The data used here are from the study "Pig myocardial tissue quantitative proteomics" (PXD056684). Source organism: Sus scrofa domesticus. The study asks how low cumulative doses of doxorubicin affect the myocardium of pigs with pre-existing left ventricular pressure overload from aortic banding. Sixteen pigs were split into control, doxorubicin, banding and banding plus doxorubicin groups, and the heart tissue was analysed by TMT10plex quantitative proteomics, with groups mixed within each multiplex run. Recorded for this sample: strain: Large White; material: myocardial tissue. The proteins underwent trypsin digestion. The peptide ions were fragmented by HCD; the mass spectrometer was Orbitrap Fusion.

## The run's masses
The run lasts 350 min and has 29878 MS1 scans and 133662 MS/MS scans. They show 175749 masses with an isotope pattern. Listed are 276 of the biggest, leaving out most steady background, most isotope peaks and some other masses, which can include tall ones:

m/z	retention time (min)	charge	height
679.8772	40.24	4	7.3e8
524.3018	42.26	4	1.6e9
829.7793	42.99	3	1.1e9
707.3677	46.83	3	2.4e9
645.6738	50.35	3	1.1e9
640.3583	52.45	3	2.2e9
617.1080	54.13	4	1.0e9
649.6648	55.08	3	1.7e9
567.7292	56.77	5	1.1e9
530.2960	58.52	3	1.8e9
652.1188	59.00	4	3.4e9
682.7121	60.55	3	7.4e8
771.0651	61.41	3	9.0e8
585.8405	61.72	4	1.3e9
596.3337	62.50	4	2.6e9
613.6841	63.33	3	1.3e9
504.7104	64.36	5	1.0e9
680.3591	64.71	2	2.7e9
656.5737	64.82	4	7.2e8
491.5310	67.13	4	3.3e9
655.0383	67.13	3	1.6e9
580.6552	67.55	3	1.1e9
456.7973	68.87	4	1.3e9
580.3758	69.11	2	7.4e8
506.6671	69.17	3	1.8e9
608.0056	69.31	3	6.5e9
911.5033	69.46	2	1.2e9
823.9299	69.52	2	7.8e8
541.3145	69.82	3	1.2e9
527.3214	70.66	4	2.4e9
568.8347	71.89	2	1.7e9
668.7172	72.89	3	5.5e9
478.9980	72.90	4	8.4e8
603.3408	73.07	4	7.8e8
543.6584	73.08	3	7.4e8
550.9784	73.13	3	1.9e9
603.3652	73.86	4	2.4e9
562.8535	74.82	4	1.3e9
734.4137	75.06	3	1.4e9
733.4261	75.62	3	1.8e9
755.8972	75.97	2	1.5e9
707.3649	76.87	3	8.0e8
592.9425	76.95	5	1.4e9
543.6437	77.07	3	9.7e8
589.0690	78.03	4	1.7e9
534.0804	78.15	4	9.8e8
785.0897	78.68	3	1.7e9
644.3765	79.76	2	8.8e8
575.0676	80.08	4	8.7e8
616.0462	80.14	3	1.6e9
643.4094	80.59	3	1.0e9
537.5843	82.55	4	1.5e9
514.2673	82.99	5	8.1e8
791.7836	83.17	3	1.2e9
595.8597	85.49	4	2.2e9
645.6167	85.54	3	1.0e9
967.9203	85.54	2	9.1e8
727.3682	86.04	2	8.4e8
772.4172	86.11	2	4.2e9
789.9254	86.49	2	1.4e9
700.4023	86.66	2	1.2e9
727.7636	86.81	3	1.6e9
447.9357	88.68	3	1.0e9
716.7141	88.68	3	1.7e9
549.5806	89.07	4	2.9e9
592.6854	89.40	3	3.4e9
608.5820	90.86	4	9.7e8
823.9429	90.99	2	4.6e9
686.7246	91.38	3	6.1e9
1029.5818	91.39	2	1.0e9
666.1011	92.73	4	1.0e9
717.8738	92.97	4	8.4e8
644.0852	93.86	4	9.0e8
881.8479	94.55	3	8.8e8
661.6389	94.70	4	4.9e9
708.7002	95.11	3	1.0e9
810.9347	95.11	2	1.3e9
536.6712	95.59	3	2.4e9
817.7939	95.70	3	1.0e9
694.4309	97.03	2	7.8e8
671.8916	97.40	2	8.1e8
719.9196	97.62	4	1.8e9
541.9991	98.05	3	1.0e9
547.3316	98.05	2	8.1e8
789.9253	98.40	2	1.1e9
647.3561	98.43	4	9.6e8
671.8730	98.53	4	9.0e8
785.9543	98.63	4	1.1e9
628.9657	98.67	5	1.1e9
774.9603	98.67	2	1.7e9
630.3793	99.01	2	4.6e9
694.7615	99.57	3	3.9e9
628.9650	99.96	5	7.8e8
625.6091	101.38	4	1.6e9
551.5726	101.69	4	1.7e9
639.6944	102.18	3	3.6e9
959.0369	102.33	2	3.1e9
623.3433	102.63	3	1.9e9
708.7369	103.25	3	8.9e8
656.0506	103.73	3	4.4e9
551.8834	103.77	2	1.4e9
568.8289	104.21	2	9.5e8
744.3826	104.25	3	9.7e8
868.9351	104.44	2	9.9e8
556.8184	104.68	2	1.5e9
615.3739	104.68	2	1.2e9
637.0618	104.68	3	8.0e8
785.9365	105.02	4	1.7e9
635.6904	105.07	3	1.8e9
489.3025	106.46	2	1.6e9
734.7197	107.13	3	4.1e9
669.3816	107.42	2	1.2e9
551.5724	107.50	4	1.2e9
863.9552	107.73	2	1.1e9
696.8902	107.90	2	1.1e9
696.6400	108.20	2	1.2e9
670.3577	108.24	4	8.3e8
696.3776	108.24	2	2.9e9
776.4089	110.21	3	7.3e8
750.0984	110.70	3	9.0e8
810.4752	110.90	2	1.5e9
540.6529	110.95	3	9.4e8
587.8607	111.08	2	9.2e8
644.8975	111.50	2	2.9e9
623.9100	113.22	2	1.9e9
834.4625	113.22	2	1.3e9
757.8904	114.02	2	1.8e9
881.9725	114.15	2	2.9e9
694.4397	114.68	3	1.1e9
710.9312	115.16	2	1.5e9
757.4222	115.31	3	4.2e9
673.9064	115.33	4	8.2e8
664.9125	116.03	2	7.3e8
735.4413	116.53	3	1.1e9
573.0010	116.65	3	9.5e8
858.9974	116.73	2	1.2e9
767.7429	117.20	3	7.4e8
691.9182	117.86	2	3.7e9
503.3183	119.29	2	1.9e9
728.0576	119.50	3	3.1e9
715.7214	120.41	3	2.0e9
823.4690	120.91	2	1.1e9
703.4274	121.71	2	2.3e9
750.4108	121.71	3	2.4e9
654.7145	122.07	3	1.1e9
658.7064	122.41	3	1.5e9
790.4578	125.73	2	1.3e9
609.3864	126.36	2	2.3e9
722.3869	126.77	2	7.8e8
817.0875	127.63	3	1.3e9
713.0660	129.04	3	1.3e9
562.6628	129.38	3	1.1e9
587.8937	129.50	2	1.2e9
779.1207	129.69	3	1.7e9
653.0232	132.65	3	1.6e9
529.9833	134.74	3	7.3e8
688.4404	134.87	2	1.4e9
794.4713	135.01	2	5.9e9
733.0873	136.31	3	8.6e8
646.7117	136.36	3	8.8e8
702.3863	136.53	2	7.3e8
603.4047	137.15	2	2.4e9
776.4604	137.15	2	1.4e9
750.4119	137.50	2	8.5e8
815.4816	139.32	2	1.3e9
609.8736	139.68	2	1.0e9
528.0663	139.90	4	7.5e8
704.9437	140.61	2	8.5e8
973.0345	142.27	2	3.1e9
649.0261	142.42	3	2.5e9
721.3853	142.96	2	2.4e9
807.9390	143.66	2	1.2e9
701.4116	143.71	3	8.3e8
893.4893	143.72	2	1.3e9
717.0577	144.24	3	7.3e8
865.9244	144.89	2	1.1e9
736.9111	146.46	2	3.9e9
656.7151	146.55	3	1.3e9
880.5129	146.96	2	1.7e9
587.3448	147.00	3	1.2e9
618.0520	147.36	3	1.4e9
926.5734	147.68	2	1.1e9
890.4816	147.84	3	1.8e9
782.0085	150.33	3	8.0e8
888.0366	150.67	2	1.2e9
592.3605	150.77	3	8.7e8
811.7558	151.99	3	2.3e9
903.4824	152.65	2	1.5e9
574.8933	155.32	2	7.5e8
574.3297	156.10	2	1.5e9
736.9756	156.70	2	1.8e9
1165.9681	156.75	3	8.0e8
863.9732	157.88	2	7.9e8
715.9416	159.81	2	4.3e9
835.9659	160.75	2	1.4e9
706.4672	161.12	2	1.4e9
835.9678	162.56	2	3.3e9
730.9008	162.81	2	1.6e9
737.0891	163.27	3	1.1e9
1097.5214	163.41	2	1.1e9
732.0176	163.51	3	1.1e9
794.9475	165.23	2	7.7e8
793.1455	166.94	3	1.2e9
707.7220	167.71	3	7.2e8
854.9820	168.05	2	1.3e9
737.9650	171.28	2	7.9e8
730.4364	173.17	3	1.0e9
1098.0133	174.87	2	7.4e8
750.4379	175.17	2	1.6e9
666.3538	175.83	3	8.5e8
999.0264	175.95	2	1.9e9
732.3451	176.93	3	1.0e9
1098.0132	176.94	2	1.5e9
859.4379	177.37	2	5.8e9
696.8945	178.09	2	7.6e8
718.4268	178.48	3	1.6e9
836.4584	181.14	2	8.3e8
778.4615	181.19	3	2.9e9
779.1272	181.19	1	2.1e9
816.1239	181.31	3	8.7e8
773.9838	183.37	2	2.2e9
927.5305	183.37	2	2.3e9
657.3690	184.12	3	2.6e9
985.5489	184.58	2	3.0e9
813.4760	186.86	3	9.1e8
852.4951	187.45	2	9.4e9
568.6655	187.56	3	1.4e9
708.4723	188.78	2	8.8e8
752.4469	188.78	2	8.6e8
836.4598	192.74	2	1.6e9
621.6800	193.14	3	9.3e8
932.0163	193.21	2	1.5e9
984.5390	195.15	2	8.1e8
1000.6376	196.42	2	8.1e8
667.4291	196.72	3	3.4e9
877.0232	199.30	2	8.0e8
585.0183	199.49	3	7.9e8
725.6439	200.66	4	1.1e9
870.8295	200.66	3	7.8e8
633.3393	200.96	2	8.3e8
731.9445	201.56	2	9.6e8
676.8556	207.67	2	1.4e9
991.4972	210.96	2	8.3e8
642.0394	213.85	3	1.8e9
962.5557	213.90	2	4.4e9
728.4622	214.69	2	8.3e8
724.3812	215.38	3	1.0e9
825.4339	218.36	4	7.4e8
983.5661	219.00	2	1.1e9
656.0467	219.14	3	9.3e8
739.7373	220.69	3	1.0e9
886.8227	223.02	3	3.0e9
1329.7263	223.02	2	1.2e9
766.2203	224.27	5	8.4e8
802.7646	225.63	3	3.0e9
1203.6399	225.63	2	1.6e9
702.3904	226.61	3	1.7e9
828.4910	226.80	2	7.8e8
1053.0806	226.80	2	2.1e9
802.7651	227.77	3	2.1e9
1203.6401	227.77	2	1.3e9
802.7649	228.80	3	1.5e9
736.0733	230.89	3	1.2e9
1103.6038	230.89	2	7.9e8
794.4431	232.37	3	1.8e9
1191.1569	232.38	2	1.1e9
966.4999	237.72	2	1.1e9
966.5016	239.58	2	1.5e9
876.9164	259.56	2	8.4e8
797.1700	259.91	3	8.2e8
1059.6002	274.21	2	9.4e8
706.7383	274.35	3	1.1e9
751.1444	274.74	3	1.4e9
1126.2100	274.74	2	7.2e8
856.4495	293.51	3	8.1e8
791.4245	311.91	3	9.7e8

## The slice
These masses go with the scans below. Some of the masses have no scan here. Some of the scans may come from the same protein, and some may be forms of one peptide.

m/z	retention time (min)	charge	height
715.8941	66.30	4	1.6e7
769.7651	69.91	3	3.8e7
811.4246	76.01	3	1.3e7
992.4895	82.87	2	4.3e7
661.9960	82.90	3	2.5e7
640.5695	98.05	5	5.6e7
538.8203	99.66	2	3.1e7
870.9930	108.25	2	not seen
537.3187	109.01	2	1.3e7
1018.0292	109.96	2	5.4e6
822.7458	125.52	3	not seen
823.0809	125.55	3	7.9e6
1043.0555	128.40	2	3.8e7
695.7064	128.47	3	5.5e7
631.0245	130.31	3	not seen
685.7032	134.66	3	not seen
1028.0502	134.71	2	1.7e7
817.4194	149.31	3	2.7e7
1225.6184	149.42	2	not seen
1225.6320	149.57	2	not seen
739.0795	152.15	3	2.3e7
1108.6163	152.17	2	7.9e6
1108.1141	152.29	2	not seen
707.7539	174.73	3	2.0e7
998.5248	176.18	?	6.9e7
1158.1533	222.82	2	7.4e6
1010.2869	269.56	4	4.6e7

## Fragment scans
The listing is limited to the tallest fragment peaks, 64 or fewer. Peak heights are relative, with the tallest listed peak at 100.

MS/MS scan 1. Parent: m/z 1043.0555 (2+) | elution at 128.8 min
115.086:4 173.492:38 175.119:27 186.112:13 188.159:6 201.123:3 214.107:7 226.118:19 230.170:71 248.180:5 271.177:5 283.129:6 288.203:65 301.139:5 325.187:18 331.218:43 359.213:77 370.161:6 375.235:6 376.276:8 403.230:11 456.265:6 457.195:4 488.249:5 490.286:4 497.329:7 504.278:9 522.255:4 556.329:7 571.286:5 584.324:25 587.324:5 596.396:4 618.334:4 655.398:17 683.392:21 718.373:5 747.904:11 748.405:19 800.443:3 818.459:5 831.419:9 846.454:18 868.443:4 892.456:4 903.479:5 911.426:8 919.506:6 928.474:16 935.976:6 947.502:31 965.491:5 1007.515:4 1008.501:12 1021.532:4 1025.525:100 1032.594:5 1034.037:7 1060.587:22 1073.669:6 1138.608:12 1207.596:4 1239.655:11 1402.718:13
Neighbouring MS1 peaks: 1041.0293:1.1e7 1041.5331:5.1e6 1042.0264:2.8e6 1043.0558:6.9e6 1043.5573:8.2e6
Peak labels:
175.119 → y(1) +R
375.235 → y(3) +LS
504.278 → y(4) +E
831.419 → y(7) +PTE
928.474 → y(8) +P
1025.525 → y(9) +P
1138.608 → y(10) +L
1239.655 → y(11) +T
1402.718 → y(12) +Y
359.213 → b(1) +[TMT6plex]-E
456.265 → b(2) +P
584.324 → b(3) +Q
683.392 → b(4) +V
846.454 → b(5) +Y
947.502 → b(6) +T
1060.587 → b(7) +L
1007.515 → y(9)-18
1008.501 → y(9)-17
331.218 → a(1)
556.329 → a(3)
655.398 → a(4)
818.459 → a(5)
919.506 → a(6)
1032.594 → a(7)
201.123 → int. LS
226.118 → int. PQ
325.187 → int. PQV
457.195 → int. PTEE
488.249 → int. PQVY
522.255 → int. PPPTE
230.170 → intact tag
Top candidate: [TMT6plex]-EPQVYTLPPPTEELSR, probability 98%

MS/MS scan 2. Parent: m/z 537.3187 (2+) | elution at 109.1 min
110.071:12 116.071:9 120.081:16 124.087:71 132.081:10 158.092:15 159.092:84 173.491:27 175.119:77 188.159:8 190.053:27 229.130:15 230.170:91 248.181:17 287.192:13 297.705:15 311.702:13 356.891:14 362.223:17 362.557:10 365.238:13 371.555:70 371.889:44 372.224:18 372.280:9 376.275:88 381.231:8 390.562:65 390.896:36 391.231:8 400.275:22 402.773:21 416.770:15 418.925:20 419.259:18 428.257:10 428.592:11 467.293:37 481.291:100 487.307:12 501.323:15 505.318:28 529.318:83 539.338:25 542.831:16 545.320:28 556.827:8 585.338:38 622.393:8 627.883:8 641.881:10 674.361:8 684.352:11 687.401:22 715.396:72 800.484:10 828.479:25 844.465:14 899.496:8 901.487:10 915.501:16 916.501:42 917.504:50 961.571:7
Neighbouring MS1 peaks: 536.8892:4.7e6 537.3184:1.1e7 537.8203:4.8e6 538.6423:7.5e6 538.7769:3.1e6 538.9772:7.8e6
Peak labels:
175.119 → y(1) +R
545.320 → y(4) +WLA
674.361 → y(5) +E
287.192 → b(1) +[TMT6plex]-G
400.275 → b(2) +L
529.318 → b(3) +E
715.396 → b(4) +W
828.479 → b(5) +L
158.092 → y(1)-17
229.130 → y(2)-17
372.280 → a(2)
501.323 → a(3)
687.401 → a(4)
800.484 → a(5)
159.092 → immonium W
230.170 → intact tag
Top candidate: [TMT6plex]-GLEWLAR, probability 99%

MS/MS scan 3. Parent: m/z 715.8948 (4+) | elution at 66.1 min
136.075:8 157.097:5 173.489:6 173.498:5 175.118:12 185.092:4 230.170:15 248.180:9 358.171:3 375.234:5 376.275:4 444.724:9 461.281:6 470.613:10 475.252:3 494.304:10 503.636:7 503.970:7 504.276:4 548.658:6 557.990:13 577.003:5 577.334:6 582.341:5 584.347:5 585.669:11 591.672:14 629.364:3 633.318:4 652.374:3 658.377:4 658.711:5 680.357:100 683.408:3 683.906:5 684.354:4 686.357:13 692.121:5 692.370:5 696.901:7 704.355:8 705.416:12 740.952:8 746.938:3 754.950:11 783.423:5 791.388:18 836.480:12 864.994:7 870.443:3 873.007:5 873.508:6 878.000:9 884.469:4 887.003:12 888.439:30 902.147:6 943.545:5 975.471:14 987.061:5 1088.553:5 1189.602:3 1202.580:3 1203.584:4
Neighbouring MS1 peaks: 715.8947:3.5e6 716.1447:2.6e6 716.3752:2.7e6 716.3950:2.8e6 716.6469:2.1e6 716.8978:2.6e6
Peak labels:
175.118 → y(1) +R
375.234 → y(3) +LS
504.276 → y(4) +E
633.318 → y(5) +E
704.355 → y(6) +A
791.388 → y(7) +S
888.439 → y(8) +P
444.724 → y(8)^2+
975.471 → y(9) +S
1088.553 → y(10) +L
1189.602 → y(11) +T
705.416 → b(9)^2+
470.613 → b(9)^3+
754.950 → b(10)^2+ +V
503.636 → b(10)^3+
836.480 → b(11)^2+ +Y
557.990 → b(11)^3+
887.003 → b(12)^2+ +T
591.672 → b(12)^3+
943.545 → b(13)^2+ +L
629.364 → b(13)^3+
987.061 → b(14)^2+ +S
658.377 → b(14)^3+
584.347 → b(7)-17^2+
696.901 → b(9)-17^2+
878.000 → b(12)-18^2+
157.097 → int. PS-28
185.092 → int. PS
136.075 → immonium Y
230.170 → intact tag
503.970 → b(10)^3+ M+1
658.711 → b(14)^3+ M+1
Top candidate: [TMT6plex]-AK[TMT6plex]GPSREPQVYTLSPSAEELSR, probability 99%

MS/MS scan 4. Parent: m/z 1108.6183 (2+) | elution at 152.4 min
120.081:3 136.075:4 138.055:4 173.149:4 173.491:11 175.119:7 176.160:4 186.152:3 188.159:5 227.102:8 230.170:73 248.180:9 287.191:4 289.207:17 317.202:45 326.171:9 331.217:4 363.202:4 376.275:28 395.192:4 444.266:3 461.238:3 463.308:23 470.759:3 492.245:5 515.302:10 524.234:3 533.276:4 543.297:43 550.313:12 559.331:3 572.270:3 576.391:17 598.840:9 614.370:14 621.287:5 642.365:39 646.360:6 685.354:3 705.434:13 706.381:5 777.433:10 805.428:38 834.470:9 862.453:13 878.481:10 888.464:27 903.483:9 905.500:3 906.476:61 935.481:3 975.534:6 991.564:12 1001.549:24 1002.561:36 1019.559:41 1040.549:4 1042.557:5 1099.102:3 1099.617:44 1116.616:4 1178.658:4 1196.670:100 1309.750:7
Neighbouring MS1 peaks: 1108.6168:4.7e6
Peak labels:
376.275 → y(1) +K[TMT6plex]
463.308 → y(2) +S
576.391 → y(3) +L
705.434 → y(4) +E
834.470 → y(5) +E
1002.561 → y(7) +PA
1099.617 → y(8) +P
550.313 → y(8)^2+
1196.670 → y(9) +P
598.840 → y(9)^2+
1309.750 → y(10) +L
317.202 → b(1) +[TMT6plex]-S
543.297 → b(3) +PE
642.365 → b(4) +V
805.428 → b(5) +Y
906.476 → b(6) +T
1019.559 → b(7) +L
1116.616 → b(8) +P
1178.658 → y(9)-18
888.464 → b(6)-18
1001.549 → b(7)-18
289.207 → a(1)
515.302 → a(3)
614.370 → a(4)
777.433 → a(5)
878.481 → a(6)
991.564 → a(7)
1099.102 → parent-18^2+
227.102 → int. PE
326.171 → int. PEV
363.202 → int. PPPA
395.192 → int. PPAE
492.245 → int. PPPAE
524.234 → int. PPAEE
621.287 → int. PPPAEE
136.075 → immonium Y
230.170 → intact tag
Top candidate: [TMT6plex]-SPEVYTLPPPAEELSK[TMT6plex] as its M+1 isotope, probability 99%

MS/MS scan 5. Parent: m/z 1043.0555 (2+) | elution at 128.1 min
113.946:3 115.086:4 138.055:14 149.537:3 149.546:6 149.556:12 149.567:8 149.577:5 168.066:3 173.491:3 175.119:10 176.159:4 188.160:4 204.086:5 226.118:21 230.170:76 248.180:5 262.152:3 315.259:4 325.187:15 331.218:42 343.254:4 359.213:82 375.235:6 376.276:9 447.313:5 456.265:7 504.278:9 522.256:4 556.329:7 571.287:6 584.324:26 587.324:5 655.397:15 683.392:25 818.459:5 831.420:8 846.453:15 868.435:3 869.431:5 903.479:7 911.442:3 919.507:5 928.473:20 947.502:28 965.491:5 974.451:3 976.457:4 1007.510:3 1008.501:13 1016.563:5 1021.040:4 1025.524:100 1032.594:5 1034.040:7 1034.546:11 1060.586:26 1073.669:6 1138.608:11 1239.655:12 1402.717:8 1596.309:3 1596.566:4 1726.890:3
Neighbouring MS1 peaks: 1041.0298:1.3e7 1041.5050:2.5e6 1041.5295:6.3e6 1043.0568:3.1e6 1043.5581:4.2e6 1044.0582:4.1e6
The same precursor as scan 1. Recurring here: scan 1's y(3), y(4), y(7), y(8), y(9), y(10), y(11) and y(12).
Peak labels:
175.119 → y(1) +R
262.152 → y(2) +S
375.235 → y(3) +L
504.278 → y(4) +E
831.420 → y(7) +PTE
928.473 → y(8) +P
1025.524 → y(9) +P
1138.608 → y(10) +L
1239.655 → y(11) +T
1402.717 → y(12) +Y
1726.890 → y(15) +PQV
359.213 → b(1) +[TMT6plex]-E
456.265 → b(2) +P
584.324 → b(3) +Q
683.392 → b(4) +V
846.453 → b(5) +Y
947.502 → b(6) +T
1060.586 → b(7) +L
911.442 → y(8)-17
1007.510 → y(9)-18
1008.501 → y(9)-17
331.218 → a(1)
556.329 → a(3)
655.397 → a(4)
818.459 → a(5)
919.507 → a(6)
1032.594 → a(7)
1034.546 → parent-17^2+
226.118 → int. PQ
325.187 → int. PQV
522.256 → int. PPPTE
230.170 → intact tag
Top candidate: [TMT6plex]-EPQVYTLPPPTEELSR, probability 99%

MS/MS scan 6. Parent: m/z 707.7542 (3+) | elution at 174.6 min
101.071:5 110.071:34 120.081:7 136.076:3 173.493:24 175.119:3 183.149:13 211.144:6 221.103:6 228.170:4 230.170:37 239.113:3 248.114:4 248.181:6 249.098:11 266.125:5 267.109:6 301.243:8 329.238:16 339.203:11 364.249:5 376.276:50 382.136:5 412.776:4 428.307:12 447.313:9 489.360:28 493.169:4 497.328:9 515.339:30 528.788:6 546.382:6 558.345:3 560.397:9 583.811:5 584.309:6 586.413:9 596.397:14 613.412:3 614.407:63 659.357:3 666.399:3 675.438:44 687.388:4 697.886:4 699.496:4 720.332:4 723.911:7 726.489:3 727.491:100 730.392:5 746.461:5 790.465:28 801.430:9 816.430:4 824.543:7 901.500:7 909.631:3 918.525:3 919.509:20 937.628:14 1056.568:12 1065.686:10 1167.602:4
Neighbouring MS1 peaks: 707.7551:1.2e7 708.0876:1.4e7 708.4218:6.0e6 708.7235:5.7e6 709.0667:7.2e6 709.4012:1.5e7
Peak labels:
376.276 → y(1) +K[TMT6plex]
489.360 → y(2) +L
675.438 → y(3) +W
790.465 → y(4) +D
919.509 → y(5) +E
1056.568 → y(6) +H
528.788 → y(6)^2+
697.886 → y(9)^2+ +PIQ
329.238 → b(1) +[TMT6plex]-V
428.307 → b(2) +V
515.339 → b(3) +S
614.407 → b(4) +V
727.491 → b(5) +L
824.543 → b(6) +P
937.628 → b(7) +I
1065.686 → b(8) +Q
666.399 → b(10)^2+ +HE
723.911 → b(11)^2+ +D
901.500 → y(5)-18
1167.602 → y(7)-17
583.811 → y(7)-18^2+
584.309 → y(7)-17^2+
497.328 → b(3)-18
596.397 → b(4)-18
301.243 → a(1)
586.413 → a(4)
699.496 → a(5)
909.631 → a(7)
183.149 → int. LP-28
211.144 → int. LP
239.113 → int. HE-28
249.098 → int. HE-18
266.125 → int. QH
267.109 → int. HE
339.203 → int. PIQ
382.136 → int. HED
720.332 → int. PIQHED
101.071 → immonium Q
110.071 → immonium H
230.170 → intact tag
Top candidate: [TMT6plex]-VVSVLPIQHEDWLK[TMT6plex], probability 99%
Further peaks fit a co-eluting peptide: [TMT6plex]-ESVNAAFETSLAEGLK[TMT6plex] (3+, m/z 708.72): y(3) 546.382, b(4) 659.357, b(5) 730.392, y(5) 746.461, b(6) 801.430

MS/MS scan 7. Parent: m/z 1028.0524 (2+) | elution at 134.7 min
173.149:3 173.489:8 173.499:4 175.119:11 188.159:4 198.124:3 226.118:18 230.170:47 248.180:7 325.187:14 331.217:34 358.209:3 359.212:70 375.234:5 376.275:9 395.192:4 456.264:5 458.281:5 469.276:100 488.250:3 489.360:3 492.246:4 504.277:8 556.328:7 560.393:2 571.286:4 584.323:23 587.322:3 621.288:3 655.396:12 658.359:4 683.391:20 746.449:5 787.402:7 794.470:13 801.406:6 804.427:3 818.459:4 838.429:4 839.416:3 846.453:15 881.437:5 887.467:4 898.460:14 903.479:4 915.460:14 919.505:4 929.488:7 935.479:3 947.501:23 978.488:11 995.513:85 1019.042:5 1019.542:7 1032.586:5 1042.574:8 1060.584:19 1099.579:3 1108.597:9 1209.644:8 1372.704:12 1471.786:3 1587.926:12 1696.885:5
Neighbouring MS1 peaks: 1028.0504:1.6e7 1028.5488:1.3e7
Peak labels:
175.119 → y(1) +R
375.234 → y(3) +LS
504.277 → y(4) +E
801.406 → y(7) +PAE
898.460 → y(8) +P
995.513 → y(9) +P
1108.597 → y(10) +L
1209.644 → y(11) +T
1372.704 → y(12) +Y
1471.786 → y(13) +V
1696.885 → y(15) +PQ
359.212 → b(1) +[TMT6plex]-E
456.264 → b(2) +P
584.323 → b(3) +Q
683.391 → b(4) +V
846.453 → b(5) +Y
947.501 → b(6) +T
1060.584 → b(7) +L
358.209 → y(3)-17
881.437 → y(8)-17
978.488 → y(9)-17
929.488 → b(6)-18
1042.574 → b(7)-18
331.217 → a(1)
556.328 → a(3)
655.396 → a(4)
818.459 → a(5)
919.505 → a(6)
1032.586 → a(7)
1019.042 → parent-18^2+
1019.542 → parent-17^2+
198.124 → int. PQ-28
226.118 → int. PQ
325.187 → int. PQV
395.192 → int. PPAE
488.250 → int. PQVY
492.246 → int. QVYT
621.288 → int. PPPAEE
230.170 → intact tag
Top candidate: [TMT6plex]-EPQVYTLPPPAEELSR, probability 99%

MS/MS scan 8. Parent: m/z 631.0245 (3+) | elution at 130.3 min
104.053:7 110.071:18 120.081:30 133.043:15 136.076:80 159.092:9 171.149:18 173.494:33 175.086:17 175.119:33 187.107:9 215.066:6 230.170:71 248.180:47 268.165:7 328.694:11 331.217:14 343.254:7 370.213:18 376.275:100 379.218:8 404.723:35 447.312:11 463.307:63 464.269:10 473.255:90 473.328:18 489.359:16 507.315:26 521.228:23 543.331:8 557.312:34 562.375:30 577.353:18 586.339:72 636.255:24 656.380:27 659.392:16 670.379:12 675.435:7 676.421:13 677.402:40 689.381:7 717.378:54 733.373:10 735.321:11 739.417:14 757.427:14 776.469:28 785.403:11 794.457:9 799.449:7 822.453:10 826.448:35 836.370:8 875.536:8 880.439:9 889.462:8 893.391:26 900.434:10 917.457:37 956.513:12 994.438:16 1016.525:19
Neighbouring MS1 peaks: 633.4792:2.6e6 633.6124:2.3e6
Peak labels:
376.275 → y(1) +K[TMT6plex]
463.307 → y(2) +S
562.375 → y(3) +V
677.402 → y(4) +D
776.469 → y(5) +V
875.536 → y(6) +V
331.217 → b(1) +[TMT6plex]-T
557.312 → b(3) +PE
656.380 → b(4) +V
757.427 → b(5) +T
917.457 → b(6) +C[Carbamidomethyl]
1016.525 → b(7) +V
659.392 → y(4)-18
739.417 → b(5)-18
889.462 → a(6)
133.043 → immonium C(cam)
230.170 → intact tag
Top candidate: [TMT6plex]-TPEVTC[Carbamidomethyl]VVVDVSK[TMT6plex], probability 99%

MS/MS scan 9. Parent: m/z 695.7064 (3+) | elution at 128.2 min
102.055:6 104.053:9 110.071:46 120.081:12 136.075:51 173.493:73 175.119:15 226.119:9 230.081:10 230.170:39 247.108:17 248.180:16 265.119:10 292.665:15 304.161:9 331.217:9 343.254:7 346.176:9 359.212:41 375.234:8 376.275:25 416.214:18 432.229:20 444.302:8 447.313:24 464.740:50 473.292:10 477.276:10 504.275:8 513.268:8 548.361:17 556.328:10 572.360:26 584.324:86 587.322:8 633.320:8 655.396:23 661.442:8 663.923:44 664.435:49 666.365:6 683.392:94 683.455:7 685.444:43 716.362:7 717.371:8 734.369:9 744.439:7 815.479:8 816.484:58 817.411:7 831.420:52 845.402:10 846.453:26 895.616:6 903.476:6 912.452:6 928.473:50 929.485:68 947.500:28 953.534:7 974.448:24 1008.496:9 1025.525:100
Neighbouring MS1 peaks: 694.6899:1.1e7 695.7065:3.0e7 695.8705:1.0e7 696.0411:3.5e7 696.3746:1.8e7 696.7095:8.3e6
The same neutral mass as scan 1, in a different charge state. Shared peaks include scan 1's b(5), b(6), y(1), y(3), y(4), y(7), y(8) and y(9).
Peak labels:
175.119 → y(1) +R
375.234 → y(3) +LS
504.275 → y(4) +E
633.320 → y(5) +E
734.369 → y(6) +T
831.420 → y(7) +P
416.214 → y(7)^2+
928.473 → y(8) +P
464.740 → y(8)^2+
1025.525 → y(9) +P
513.268 → y(9)^2+
359.212 → b(1) +[TMT6plex]-E
584.324 → b(3) +PQ
683.392 → b(4) +V
846.453 → b(5) +Y
947.500 → b(6) +T
716.362 → y(6)-18
1008.496 → y(9)-17
666.365 → b(4)-17
929.485 → b(6)-18
331.217 → a(1)
556.328 → a(3)
655.396 → a(4)
226.119 → int. PQ
247.108 → int. YT-18
265.119 → int. YT
102.055 → immonium E
136.075 → immonium Y
230.170 → intact tag
Top candidate: [TMT6plex]-EPQVYTLPPPTEELSR, probability 99%

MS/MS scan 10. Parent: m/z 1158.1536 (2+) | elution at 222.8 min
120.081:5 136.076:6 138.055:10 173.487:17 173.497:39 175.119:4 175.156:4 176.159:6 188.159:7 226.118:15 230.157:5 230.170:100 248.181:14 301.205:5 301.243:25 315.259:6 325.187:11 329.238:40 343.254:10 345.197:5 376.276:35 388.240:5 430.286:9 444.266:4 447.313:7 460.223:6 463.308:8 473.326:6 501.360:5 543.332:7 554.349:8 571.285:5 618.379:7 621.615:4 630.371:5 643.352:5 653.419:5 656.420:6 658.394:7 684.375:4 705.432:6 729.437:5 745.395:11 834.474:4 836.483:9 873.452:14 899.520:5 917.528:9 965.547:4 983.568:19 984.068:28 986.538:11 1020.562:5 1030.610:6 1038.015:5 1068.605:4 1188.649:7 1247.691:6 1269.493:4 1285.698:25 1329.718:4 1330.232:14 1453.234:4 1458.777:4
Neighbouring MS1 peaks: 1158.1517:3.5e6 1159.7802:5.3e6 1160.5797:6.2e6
Peak labels:
376.276 → y(1) +K[TMT6plex]
463.308 → y(2) +S
705.432 → y(4) +EL
834.474 → y(5) +E
1020.562 → y(6) +W
1188.649 → y(8) +PA
1285.698 → y(9) +P
643.352 → y(9)^2+
329.238 → b(1) +[TMT6plex]-V
554.349 → b(3) +PQ
653.419 → b(4) +V
917.528 → b(6) +YT
1030.610 → b(7) +L
899.520 → b(6)-18
301.243 → a(1)
325.187 → int. PQV
136.076 → immonium Y
230.170 → intact tag
Top candidate: [TMT6plex]-VPQVYTLPPAWEELSK[TMT6plex], probability 99%

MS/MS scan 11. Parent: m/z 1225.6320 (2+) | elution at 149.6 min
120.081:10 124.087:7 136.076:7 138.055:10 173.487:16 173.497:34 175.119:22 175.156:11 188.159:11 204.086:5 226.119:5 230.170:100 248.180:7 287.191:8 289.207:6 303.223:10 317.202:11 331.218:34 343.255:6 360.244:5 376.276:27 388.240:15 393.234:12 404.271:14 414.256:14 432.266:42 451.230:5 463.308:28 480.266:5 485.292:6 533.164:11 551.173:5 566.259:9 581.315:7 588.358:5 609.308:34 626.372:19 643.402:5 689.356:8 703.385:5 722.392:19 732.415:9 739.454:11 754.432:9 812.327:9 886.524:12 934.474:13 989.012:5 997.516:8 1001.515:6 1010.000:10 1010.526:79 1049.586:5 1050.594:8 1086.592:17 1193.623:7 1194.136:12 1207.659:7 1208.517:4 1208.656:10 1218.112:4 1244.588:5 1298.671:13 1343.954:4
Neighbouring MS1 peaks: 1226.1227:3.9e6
Peak labels:
376.276 → y(1) +K[TMT6plex]
463.308 → y(2) +S
739.454 → y(4) +LY
886.524 → y(5) +F
1049.586 → y(6) +Y
1207.659 → y(8) +GT
331.218 → b(1) +[TMT6plex]-T
432.266 → b(2) +T
626.372 → b(4) +PP
754.432 → b(5) +Q
997.516 → b(7) +QD
414.256 → b(2)-18
303.223 → a(1)
404.271 → a(2)
451.230 → int. PPQQ
566.259 → int. PPQQD
120.081 → immonium F
136.076 → immonium Y
230.170 → intact tag
1208.656 → y(8) M+1
Top candidate: [TMT6plex]-TTPPQQDMDGTYFLYSK[TMT6plex], probability 90%

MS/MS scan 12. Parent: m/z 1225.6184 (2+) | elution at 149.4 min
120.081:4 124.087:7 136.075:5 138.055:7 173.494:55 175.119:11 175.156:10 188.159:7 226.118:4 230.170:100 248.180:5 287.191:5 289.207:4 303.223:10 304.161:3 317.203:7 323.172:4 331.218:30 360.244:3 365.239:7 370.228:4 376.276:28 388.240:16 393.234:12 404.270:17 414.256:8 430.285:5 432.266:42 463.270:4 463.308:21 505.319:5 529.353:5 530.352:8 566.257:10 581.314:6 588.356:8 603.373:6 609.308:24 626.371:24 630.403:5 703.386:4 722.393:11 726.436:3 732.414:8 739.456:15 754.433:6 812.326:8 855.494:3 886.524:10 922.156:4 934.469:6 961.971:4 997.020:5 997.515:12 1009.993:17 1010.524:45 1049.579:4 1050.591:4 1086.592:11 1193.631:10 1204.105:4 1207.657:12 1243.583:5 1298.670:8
Same precursor as scan 11 and at about the same time. Recurring here: that scan's b(5), b(7), y(1), y(2), y(4), y(5), y(6) and y(8).
Peak labels:
376.276 → y(1) +K[TMT6plex]
463.308 → y(2) +S
739.456 → y(4) +LY
886.524 → y(5) +F
1049.579 → y(6) +Y
1207.657 → y(8) +GT
1009.993 → y(15)^2+
331.218 → b(1) +[TMT6plex]-T
432.266 → b(2) +T
626.371 → b(4) +PP
754.433 → b(5) +Q
997.515 → b(7) +QD
1243.583 → b(9) +MD
414.256 → b(2)-18
303.223 → a(1)
404.270 → a(2)
726.436 → a(5)
323.172 → int. PPQ
566.257 → int. PPQQD
120.081 → immonium F
136.075 → immonium Y
230.170 → intact tag
1050.591 → y(6) M+1
Top candidate: [TMT6plex]-TTPPQQDMDGTYFLYSK[TMT6plex], probability 99%

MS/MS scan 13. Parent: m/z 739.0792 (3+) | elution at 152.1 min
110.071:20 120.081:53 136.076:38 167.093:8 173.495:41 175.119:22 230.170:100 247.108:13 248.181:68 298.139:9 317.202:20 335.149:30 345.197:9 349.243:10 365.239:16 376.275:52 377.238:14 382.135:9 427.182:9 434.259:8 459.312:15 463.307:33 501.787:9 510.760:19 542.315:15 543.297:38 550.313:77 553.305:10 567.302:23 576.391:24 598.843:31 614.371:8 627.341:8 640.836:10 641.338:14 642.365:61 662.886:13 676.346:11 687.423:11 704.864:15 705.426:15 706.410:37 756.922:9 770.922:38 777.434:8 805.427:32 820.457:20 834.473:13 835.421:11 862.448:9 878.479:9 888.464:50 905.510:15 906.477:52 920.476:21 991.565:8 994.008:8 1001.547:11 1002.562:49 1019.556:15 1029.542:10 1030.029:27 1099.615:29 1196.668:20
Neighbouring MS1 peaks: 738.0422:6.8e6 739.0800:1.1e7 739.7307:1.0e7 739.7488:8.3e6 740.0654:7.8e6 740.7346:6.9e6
Peak labels:
376.275 → y(1) +K[TMT6plex]
463.307 → y(2) +S
576.391 → y(3) +L
705.426 → y(4) +E
834.473 → y(5) +E
905.510 → y(6) +A
1002.562 → y(7) +P
501.787 → y(7)^2+
1099.615 → y(8) +P
550.313 → y(8)^2+
1196.668 → y(9) +P
598.843 → y(9)^2+
317.202 → b(1) +[TMT6plex]-S
543.297 → b(3) +PE
642.365 → b(4) +V
805.427 → b(5) +Y
906.477 → b(6) +T
1019.556 → b(7) +L
687.423 → y(4)-18
888.464 → b(6)-18
1001.547 → b(7)-18
614.371 → a(4)
777.434 → a(5)
878.479 → a(6)
991.565 → a(7)
298.139 → int. PAE
427.182 → int. PAEE
136.076 → immonium Y
230.170 → intact tag
Top candidate: [TMT6plex]-SPEVYTLPPPAEELSK[TMT6plex], probability 99%

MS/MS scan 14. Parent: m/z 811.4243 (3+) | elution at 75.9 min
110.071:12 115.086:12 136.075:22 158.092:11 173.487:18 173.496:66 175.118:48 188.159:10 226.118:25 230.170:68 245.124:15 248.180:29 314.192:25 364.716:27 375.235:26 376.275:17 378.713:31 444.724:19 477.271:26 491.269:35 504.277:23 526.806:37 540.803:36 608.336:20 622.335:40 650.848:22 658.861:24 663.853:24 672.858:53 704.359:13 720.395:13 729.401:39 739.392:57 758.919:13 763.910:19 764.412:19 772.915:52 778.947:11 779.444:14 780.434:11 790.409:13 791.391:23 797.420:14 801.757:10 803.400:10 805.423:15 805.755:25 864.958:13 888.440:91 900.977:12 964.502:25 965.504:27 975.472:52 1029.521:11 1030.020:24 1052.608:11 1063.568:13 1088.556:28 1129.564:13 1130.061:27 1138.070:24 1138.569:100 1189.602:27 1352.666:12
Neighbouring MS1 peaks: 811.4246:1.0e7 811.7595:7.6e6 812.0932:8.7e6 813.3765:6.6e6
Compared with scan 3, this peptide measures about 428.30 Da lighter. Shared peaks include that scan's y(4), y(6), y(7), y(8), y(8)^2+, y(9), y(10) and y(11). Moved by the same mass, divided by the ion's charge: scan 3's b(9)^2+ to 491.269 (b(7)^2+ here), b(10)^2+ to 540.803 (b(8)^2+ here), b(11)^2+ to 622.335 (b(9)^2+ here), b(12)^2+ to 672.858 (b(10)^2+ here), b(13)^2+ to 729.401 (b(11)^2+ here).
Peak labels:
175.118 → y(1) +R
375.235 → y(3) +LS
504.277 → y(4) +E
704.359 → y(6) +AE
791.391 → y(7) +S
888.440 → y(8) +P
444.724 → y(8)^2+
975.472 → y(9) +S
1088.556 → y(10) +L
1189.602 → y(11) +T
1352.666 → y(12) +Y
314.192 → b(4)^2+
378.713 → b(5)^2+ +E
491.269 → b(7)^2+ +PQ
540.803 → b(8)^2+ +V
622.335 → b(9)^2+ +Y
672.858 → b(10)^2+ +T
729.401 → b(11)^2+ +L
772.915 → b(12)^2+ +S
864.958 → b(14)^2+ +PS
1029.521 → b(17)^2+ +AEE
158.092 → y(1)-17
245.124 → y(2)-17
739.392 → b(5)-17
964.502 → b(7)-17
1063.568 → b(8)-17
663.853 → b(10)-18^2+
720.395 → b(11)-18^2+
763.910 → b(12)-18^2+
805.423 → parent-18^3+
805.755 → parent-17^3+
226.118 → int. PQ
477.271 → int. VYTL
136.075 → immonium Y
230.170 → intact tag
764.412 → b(12)-18^2+ M+1
965.504 → b(7)-17 M+1
1030.020 → b(17)^2+ M+1
Top candidate: [TMT6plex]-GPSREPQVYTLSPSAEELSR, probability 99%

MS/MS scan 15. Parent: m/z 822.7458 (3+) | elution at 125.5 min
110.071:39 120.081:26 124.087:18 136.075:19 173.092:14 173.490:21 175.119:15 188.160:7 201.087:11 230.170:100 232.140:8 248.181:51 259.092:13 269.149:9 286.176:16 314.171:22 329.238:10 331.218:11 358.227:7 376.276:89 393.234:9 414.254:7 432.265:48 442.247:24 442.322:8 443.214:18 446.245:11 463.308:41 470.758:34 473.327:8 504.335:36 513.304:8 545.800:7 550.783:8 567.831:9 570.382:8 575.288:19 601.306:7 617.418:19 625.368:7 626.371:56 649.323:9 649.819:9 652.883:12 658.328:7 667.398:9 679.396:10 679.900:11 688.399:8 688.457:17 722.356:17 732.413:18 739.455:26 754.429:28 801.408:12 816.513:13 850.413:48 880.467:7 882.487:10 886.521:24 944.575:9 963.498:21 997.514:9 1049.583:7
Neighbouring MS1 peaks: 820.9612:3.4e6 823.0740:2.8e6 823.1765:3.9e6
Relative to scan 11, this peptide measures about 15.97 Da heavier. Shared peaks include scan 11's b(4), b(5), b(7), y(1), y(2), y(4), y(5) and y(6).
Peak labels:
376.276 → y(1) +K[TMT6plex]
463.308 → y(2) +S
739.455 → y(4) +LY
886.521 → y(5) +F
1049.583 → y(6) +Y
331.218 → b(1) +[TMT6plex]-T
432.265 → b(2) +T
626.371 → b(4) +PP
754.429 → b(5) +Q
882.487 → b(6) +Q
997.514 → b(7) +D
414.254 → b(2)-18
120.081 → immonium F
136.075 → immonium Y
230.170 → intact tag
Top candidate: [TMT6plex]-TTPPQQDM[Oxidation]DGTYFLYSK[TMT6plex], probability 99%

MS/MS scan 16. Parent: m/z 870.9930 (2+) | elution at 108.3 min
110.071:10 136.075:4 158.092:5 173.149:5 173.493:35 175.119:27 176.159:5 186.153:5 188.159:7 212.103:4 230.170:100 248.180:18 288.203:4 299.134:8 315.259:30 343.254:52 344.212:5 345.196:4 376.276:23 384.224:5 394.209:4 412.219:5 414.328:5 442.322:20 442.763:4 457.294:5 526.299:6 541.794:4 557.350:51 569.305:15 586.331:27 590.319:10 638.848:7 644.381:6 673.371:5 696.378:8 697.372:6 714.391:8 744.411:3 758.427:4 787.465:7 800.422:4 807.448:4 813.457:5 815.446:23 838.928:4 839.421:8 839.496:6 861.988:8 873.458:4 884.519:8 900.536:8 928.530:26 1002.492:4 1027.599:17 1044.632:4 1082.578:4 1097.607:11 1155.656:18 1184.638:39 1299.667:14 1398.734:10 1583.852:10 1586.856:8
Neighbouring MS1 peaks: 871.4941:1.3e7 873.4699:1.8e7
Peak labels:
175.119 → y(1) +R
288.203 → y(2) +L
586.331 → y(6)
714.391 → y(7) +Q
813.457 → y(8) +V
1097.607 → y(12)
1184.638 → y(13) +S
557.350 → b(3) +[TMT6plex]-VVE
644.381 → b(4) +S
758.427 → b(6) +GG
815.446 → b(7) +G
928.530 → b(8) +L
1027.599 → b(9) +V
1155.656 → b(10) +Q
158.092 → y(1)-17
569.305 → y(6)-17
696.378 → y(7)-18
900.536 → a(8)
861.988 → parent-18^2+
212.103 → int. PGG
299.134 → int. PGGS
412.219 → int. PGGSL
230.170 → intact tag
Top candidate: [TMT6plex]-VVESGGGLVQPGGSLR, probability 99%

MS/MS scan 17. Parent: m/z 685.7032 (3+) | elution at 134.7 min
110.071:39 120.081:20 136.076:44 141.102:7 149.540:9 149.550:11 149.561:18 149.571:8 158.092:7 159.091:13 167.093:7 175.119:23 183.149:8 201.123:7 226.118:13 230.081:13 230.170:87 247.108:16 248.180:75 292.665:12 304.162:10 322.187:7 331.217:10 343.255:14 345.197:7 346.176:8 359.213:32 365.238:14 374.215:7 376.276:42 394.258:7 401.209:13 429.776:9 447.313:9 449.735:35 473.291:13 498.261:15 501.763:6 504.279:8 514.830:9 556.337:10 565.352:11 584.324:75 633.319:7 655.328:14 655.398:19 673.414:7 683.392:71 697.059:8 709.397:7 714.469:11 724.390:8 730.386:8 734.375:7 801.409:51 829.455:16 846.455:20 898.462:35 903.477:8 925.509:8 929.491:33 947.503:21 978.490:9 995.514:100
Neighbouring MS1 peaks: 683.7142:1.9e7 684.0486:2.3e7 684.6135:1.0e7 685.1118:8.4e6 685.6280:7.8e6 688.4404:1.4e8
The same neutral mass as scan 7, in a different charge state and at about the same time. Shared peaks include that scan's b(4), b(5), b(6), y(1), y(4), y(7), y(8) and y(9).
Peak labels:
175.119 → y(1) +R
504.279 → y(4) +ELS
633.319 → y(5) +E
801.409 → y(7) +PA
401.209 → y(7)^2+
898.462 → y(8) +P
449.735 → y(8)^2+
995.514 → y(9) +P
498.261 → y(9)^2+
359.213 → b(1) +[TMT6plex]-E
584.324 → b(3) +PQ
683.392 → b(4) +V
846.455 → b(5) +Y
947.503 → b(6) +T
158.092 → y(1)-17
978.490 → y(9)-17
929.491 → b(6)-18
331.217 → a(1)
655.398 → a(4)
201.123 → int. LS
226.118 → int. PQ
136.076 → immonium Y
230.170 → intact tag
Top candidate: [TMT6plex]-EPQVYTLPPPAEELSR, probability 99%

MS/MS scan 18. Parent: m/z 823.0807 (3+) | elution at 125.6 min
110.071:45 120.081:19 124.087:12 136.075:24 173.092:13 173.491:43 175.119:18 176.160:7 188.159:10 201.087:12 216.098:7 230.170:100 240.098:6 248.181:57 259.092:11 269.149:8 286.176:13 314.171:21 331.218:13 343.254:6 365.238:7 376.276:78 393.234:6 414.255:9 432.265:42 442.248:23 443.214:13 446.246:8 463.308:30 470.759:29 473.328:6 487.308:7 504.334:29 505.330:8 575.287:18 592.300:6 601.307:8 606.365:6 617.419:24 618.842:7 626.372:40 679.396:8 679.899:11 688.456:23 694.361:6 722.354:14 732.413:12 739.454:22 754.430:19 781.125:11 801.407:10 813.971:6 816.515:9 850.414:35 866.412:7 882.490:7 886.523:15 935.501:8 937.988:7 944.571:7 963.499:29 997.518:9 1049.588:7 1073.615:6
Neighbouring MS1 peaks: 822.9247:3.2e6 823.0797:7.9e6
Peak labels:
376.276 → y(1) +K[TMT6plex]
463.308 → y(2) +S
739.454 → y(4) +LY
886.523 → y(5) +F
1049.588 → y(6) +Y
331.218 → b(1) +[TMT6plex]-T
432.265 → b(2) +T
626.372 → b(4) +PP
754.430 → b(5) +Q
882.490 → b(6) +Q
997.518 → b(7) +D
414.255 → b(2)-18
120.081 → immonium F
136.075 → immonium Y
230.170 → intact tag
Top candidate: [TMT6plex]-TTPPQQDM[Oxidation]DGTYFLYSK[TMT6plex] as its M+1 isotope, probability 99%

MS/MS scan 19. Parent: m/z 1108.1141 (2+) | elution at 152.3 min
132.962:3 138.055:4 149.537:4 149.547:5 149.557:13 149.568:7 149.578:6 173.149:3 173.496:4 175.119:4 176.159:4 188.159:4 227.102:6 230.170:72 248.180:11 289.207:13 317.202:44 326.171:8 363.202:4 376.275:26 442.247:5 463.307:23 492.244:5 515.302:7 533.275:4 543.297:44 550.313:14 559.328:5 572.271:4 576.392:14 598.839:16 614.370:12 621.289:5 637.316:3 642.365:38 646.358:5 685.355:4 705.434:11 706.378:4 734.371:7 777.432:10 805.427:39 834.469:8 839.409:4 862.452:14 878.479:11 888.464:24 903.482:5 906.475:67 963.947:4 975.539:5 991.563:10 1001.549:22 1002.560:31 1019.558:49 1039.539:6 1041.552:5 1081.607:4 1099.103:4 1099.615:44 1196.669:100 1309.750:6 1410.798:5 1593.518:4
The same neutral mass as scan 13, in a different charge state and at about the same time. The peaks in common include that scan's y(3), y(4), y(5), y(7), y(8), y(8)^2+, y(9) and y(9)^2+.
Peak labels:
376.275 → y(1) +K[TMT6plex]
463.307 → y(2) +S
576.392 → y(3) +L
705.434 → y(4) +E
834.469 → y(5) +E
1002.560 → y(7) +PA
1099.615 → y(8) +P
550.313 → y(8)^2+
1196.669 → y(9) +P
598.839 → y(9)^2+
1309.750 → y(10) +L
1410.798 → y(11) +T
317.202 → b(1) +[TMT6plex]-S
543.297 → b(3) +PE
642.365 → b(4) +V
805.427 → b(5) +Y
906.475 → b(6) +T
1019.558 → b(7) +L
1081.607 → y(8)-18
888.464 → b(6)-18
1001.549 → b(7)-18
289.207 → a(1)
515.302 → a(3)
614.370 → a(4)
777.432 → a(5)
878.479 → a(6)
991.563 → a(7)
1099.103 → parent-18^2+
227.102 → int. PE
326.171 → int. PEV
363.202 → int. PPPA
492.244 → int. PPPAE
621.289 → int. PPPAEE
637.316 → int. PPAEEL
230.170 → intact tag
Top candidate: [TMT6plex]-SPEVYTLPPPAEELSK[TMT6plex], probability 99%

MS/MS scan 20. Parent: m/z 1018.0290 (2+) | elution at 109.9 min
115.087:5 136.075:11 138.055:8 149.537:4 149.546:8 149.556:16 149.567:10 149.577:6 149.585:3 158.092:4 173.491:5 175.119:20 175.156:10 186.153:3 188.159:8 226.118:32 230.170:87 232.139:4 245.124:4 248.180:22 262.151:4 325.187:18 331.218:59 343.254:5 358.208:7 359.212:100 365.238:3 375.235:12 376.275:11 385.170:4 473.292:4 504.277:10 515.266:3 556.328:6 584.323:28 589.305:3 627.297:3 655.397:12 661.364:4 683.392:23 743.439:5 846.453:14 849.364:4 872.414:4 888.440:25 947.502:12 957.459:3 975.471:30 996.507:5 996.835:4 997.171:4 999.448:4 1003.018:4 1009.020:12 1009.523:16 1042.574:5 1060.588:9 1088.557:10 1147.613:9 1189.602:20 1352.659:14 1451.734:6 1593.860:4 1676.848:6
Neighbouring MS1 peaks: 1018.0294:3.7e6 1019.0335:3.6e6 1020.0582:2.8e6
Compared with scan 14, this peptide measures about 397.21 Da lighter. The peaks in common include that scan's y(1), y(3), y(4), y(8), y(9), y(10), y(11) and y(12).
Peak labels:
175.119 → y(1) +R
262.151 → y(2) +S
375.235 → y(3) +L
504.277 → y(4) +E
888.440 → y(8)
975.471 → y(9) +S
1088.557 → y(10) +L
1189.602 → y(11) +T
1352.659 → y(12) +Y
1451.734 → y(13) +V
1676.848 → y(15) +PQ
359.212 → b(1) +[TMT6plex]-E
584.323 → b(3) +PQ
683.392 → b(4) +V
846.453 → b(5) +Y
947.502 → b(6) +T
1060.588 → b(7) +L
1147.613 → b(8) +S
158.092 → y(1)-17
245.124 → y(2)-17
358.208 → y(3)-17
957.459 → y(9)-18
1042.574 → b(7)-18
331.218 → a(1)
556.328 → a(3)
655.397 → a(4)
1009.020 → parent-18^2+
1009.523 → parent-17^2+
226.118 → int. PQ
325.187 → int. PQV
385.170 → int. PSAE
627.297 → int. PSAEEL
136.075 → immonium Y
230.170 → intact tag
Top candidate: [TMT6plex]-EPQVYTLSPSAEELSR, probability 99%

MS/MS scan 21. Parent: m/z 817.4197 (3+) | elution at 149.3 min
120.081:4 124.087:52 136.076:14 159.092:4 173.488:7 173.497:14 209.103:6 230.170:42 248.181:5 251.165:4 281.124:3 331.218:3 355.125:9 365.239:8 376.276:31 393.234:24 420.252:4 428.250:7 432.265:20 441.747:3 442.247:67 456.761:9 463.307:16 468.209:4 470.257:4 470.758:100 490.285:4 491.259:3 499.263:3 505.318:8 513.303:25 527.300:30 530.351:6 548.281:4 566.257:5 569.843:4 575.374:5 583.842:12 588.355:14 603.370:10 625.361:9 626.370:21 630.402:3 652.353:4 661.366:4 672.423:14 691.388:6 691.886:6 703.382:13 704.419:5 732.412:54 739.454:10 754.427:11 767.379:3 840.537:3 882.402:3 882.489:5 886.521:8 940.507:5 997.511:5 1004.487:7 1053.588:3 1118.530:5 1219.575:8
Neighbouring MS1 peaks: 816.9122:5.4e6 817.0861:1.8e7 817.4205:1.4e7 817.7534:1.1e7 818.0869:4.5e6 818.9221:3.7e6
Same neutral mass as scan 11, at another charge and at about the same time. Shared peaks include scan 11's b(2), b(4), b(5), b(7), y(1), y(2), y(4) and y(5).
Peak labels:
376.276 → y(1) +K[TMT6plex]
463.307 → y(2) +S
739.454 → y(4) +LY
886.521 → y(5) +F
331.218 → b(1) +[TMT6plex]-T
432.265 → b(2) +T
626.370 → b(4) +PP
754.427 → b(5) +Q
882.489 → b(6) +Q
997.511 → b(7) +D
120.081 → immonium F
136.076 → immonium Y
230.170 → intact tag
Top candidate: [TMT6plex]-TTPPQQDMDGTYFLYSK[TMT6plex], probability 90%

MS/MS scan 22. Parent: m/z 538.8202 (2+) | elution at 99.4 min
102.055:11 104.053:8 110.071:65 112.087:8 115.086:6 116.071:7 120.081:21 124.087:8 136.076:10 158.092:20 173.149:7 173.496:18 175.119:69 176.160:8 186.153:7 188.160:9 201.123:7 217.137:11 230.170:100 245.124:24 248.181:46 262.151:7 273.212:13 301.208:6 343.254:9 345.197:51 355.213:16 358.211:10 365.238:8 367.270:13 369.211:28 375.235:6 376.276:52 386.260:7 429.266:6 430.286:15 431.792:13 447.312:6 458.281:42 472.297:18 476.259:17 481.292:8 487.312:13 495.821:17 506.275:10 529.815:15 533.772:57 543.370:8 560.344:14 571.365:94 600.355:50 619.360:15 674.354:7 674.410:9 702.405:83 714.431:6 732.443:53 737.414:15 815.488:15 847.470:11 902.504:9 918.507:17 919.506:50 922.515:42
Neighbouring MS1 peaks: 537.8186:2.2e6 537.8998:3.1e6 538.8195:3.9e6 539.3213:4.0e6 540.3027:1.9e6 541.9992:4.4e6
Peak labels:
175.119 → y(1) +R
262.151 → y(2) +S
375.235 → y(3) +I
506.275 → y(4) +M
619.360 → y(5) +L
732.443 → y(6) +I
345.197 → b(1) +[TMT6plex]-D
458.281 → b(2) +I
571.365 → b(3) +L
702.405 → b(4) +M
815.488 → b(5) +I
158.092 → y(1)-17
245.124 → y(2)-17
358.211 → y(3)-17
714.431 → y(6)-18
430.286 → a(2)
543.370 → a(3)
674.410 → a(4)
529.815 → parent-18^2+
104.053 → immonium M
112.087 → immonium R-17
230.170 → intact tag
Top candidate: [TMT6plex]-DILMISR, probability 99%

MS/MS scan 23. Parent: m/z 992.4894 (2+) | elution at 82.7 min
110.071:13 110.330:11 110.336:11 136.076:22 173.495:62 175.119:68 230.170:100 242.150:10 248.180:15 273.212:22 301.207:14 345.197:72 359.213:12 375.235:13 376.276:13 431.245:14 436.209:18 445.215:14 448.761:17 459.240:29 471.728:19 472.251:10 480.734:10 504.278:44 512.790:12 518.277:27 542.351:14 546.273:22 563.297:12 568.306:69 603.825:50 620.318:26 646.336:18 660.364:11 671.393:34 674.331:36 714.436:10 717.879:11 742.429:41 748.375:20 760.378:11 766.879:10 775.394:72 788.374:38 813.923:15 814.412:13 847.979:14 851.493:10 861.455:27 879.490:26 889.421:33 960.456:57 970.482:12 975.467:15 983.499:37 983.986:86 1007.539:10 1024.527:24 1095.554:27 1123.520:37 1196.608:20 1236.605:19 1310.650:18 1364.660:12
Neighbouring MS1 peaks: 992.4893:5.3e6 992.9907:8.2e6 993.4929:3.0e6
Peak labels:
175.119 → y(1) +R
375.235 → y(3) +SL
620.318 → y(5) +MN
748.375 → y(6) +Q
861.455 → y(7) +L
1024.527 → y(8) +Y
1095.554 → y(9) +A
1196.608 → y(10) +T
1310.650 → y(11) +N
345.197 → b(1) +[TMT6plex]-D
459.240 → b(2) +N
546.273 → b(3) +S
674.331 → b(4) +Q
788.374 → b(5) +N
889.421 → b(6) +T
960.456 → b(7) +A
1123.520 → b(8) +Y
1236.605 → b(9) +L
1364.660 → b(10) +Q
472.251 → y(4)-17
431.245 → a(2)
518.277 → a(3)
646.336 → a(4)
760.378 → a(5)
983.986 → parent-17^2+
242.150 → int. LQ
136.076 → immonium Y
230.170 → intact tag
Top candidate: [TMT6plex]-DNSQNTAYLQMNSLR, probability 99%

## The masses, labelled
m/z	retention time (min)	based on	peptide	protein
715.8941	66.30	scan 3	[TMT6plex]-AK[TMT6plex]GPSREPQVYTLSPSAEELSR	a variant or close relative of IGHG
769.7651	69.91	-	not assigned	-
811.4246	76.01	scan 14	[TMT6plex]-GPSREPQVYTLSPSAEELSR	a variant or close relative of IGHG
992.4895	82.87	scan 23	[TMT6plex]-DNSQNTAYLQMNSLR	IGHG
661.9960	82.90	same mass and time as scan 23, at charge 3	[TMT6plex]-DNSQNTAYLQMNSLR	IGHG
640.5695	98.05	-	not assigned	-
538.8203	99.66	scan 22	[TMT6plex]-DILMISR	a variant or close relative of IGHG
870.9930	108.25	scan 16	[TMT6plex]-VVESGGGLVQPGGSLR	a variant or close relative of IGHG
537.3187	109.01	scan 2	[TMT6plex]-GLEWLAR	a variant or close relative of IGHG
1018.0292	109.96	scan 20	[TMT6plex]-EPQVYTLSPSAEELSR	a variant or close relative of IGHG
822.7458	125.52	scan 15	[TMT6plex]-TTPPQQDM[Oxidation]DGTYFLYSK[TMT6plex]	a variant or close relative of IGHG
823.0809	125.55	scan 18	[TMT6plex]-TTPPQQDM[Oxidation]DGTYFLYSK[TMT6plex] as its M+1 isotope	a variant or close relative of IGHG
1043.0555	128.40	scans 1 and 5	[TMT6plex]-EPQVYTLPPPTEELSR	a variant or close relative of IGHG
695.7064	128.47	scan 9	[TMT6plex]-EPQVYTLPPPTEELSR	a variant or close relative of IGHG
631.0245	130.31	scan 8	[TMT6plex]-TPEVTC[Carbamidomethyl]VVVDVSK[TMT6plex]	a variant or close relative of IGHG
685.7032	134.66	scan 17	[TMT6plex]-EPQVYTLPPPAEELSR	a variant or close relative of IGHG
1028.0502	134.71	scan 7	[TMT6plex]-EPQVYTLPPPAEELSR	a variant or close relative of IGHG
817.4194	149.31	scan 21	[TMT6plex]-TTPPQQDMDGTYFLYSK[TMT6plex]	a variant or close relative of IGHG
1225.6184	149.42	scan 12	[TMT6plex]-TTPPQQDMDGTYFLYSK[TMT6plex]	a variant or close relative of IGHG
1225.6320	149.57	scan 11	[TMT6plex]-TTPPQQDMDGTYFLYSK[TMT6plex]	a variant or close relative of IGHG
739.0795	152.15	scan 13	[TMT6plex]-SPEVYTLPPPAEELSK[TMT6plex]	a variant or close relative of IGHG
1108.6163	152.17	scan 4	[TMT6plex]-SPEVYTLPPPAEELSK[TMT6plex] as its M+1 isotope	a variant or close relative of IGHG
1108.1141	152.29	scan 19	[TMT6plex]-SPEVYTLPPPAEELSK[TMT6plex]	a variant or close relative of IGHG
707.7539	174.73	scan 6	[TMT6plex]-VVSVLPIQHEDWLK[TMT6plex]	a variant or close relative of IGHG
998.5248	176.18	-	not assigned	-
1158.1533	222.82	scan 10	[TMT6plex]-VPQVYTLPPAWEELSK[TMT6plex]	a variant or close relative of IGHG
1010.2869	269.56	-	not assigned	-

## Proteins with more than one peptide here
- Scans 1, 2, 3, 4, 5, 6, 7, 8, 9, 10, 11, 12, 13, 14, 15, 16, 17, 18, 19, 20, 21, 22 and 23: 14 peptides of IgG heavy chain (IGHG, L8B0W5) or of its close relatives.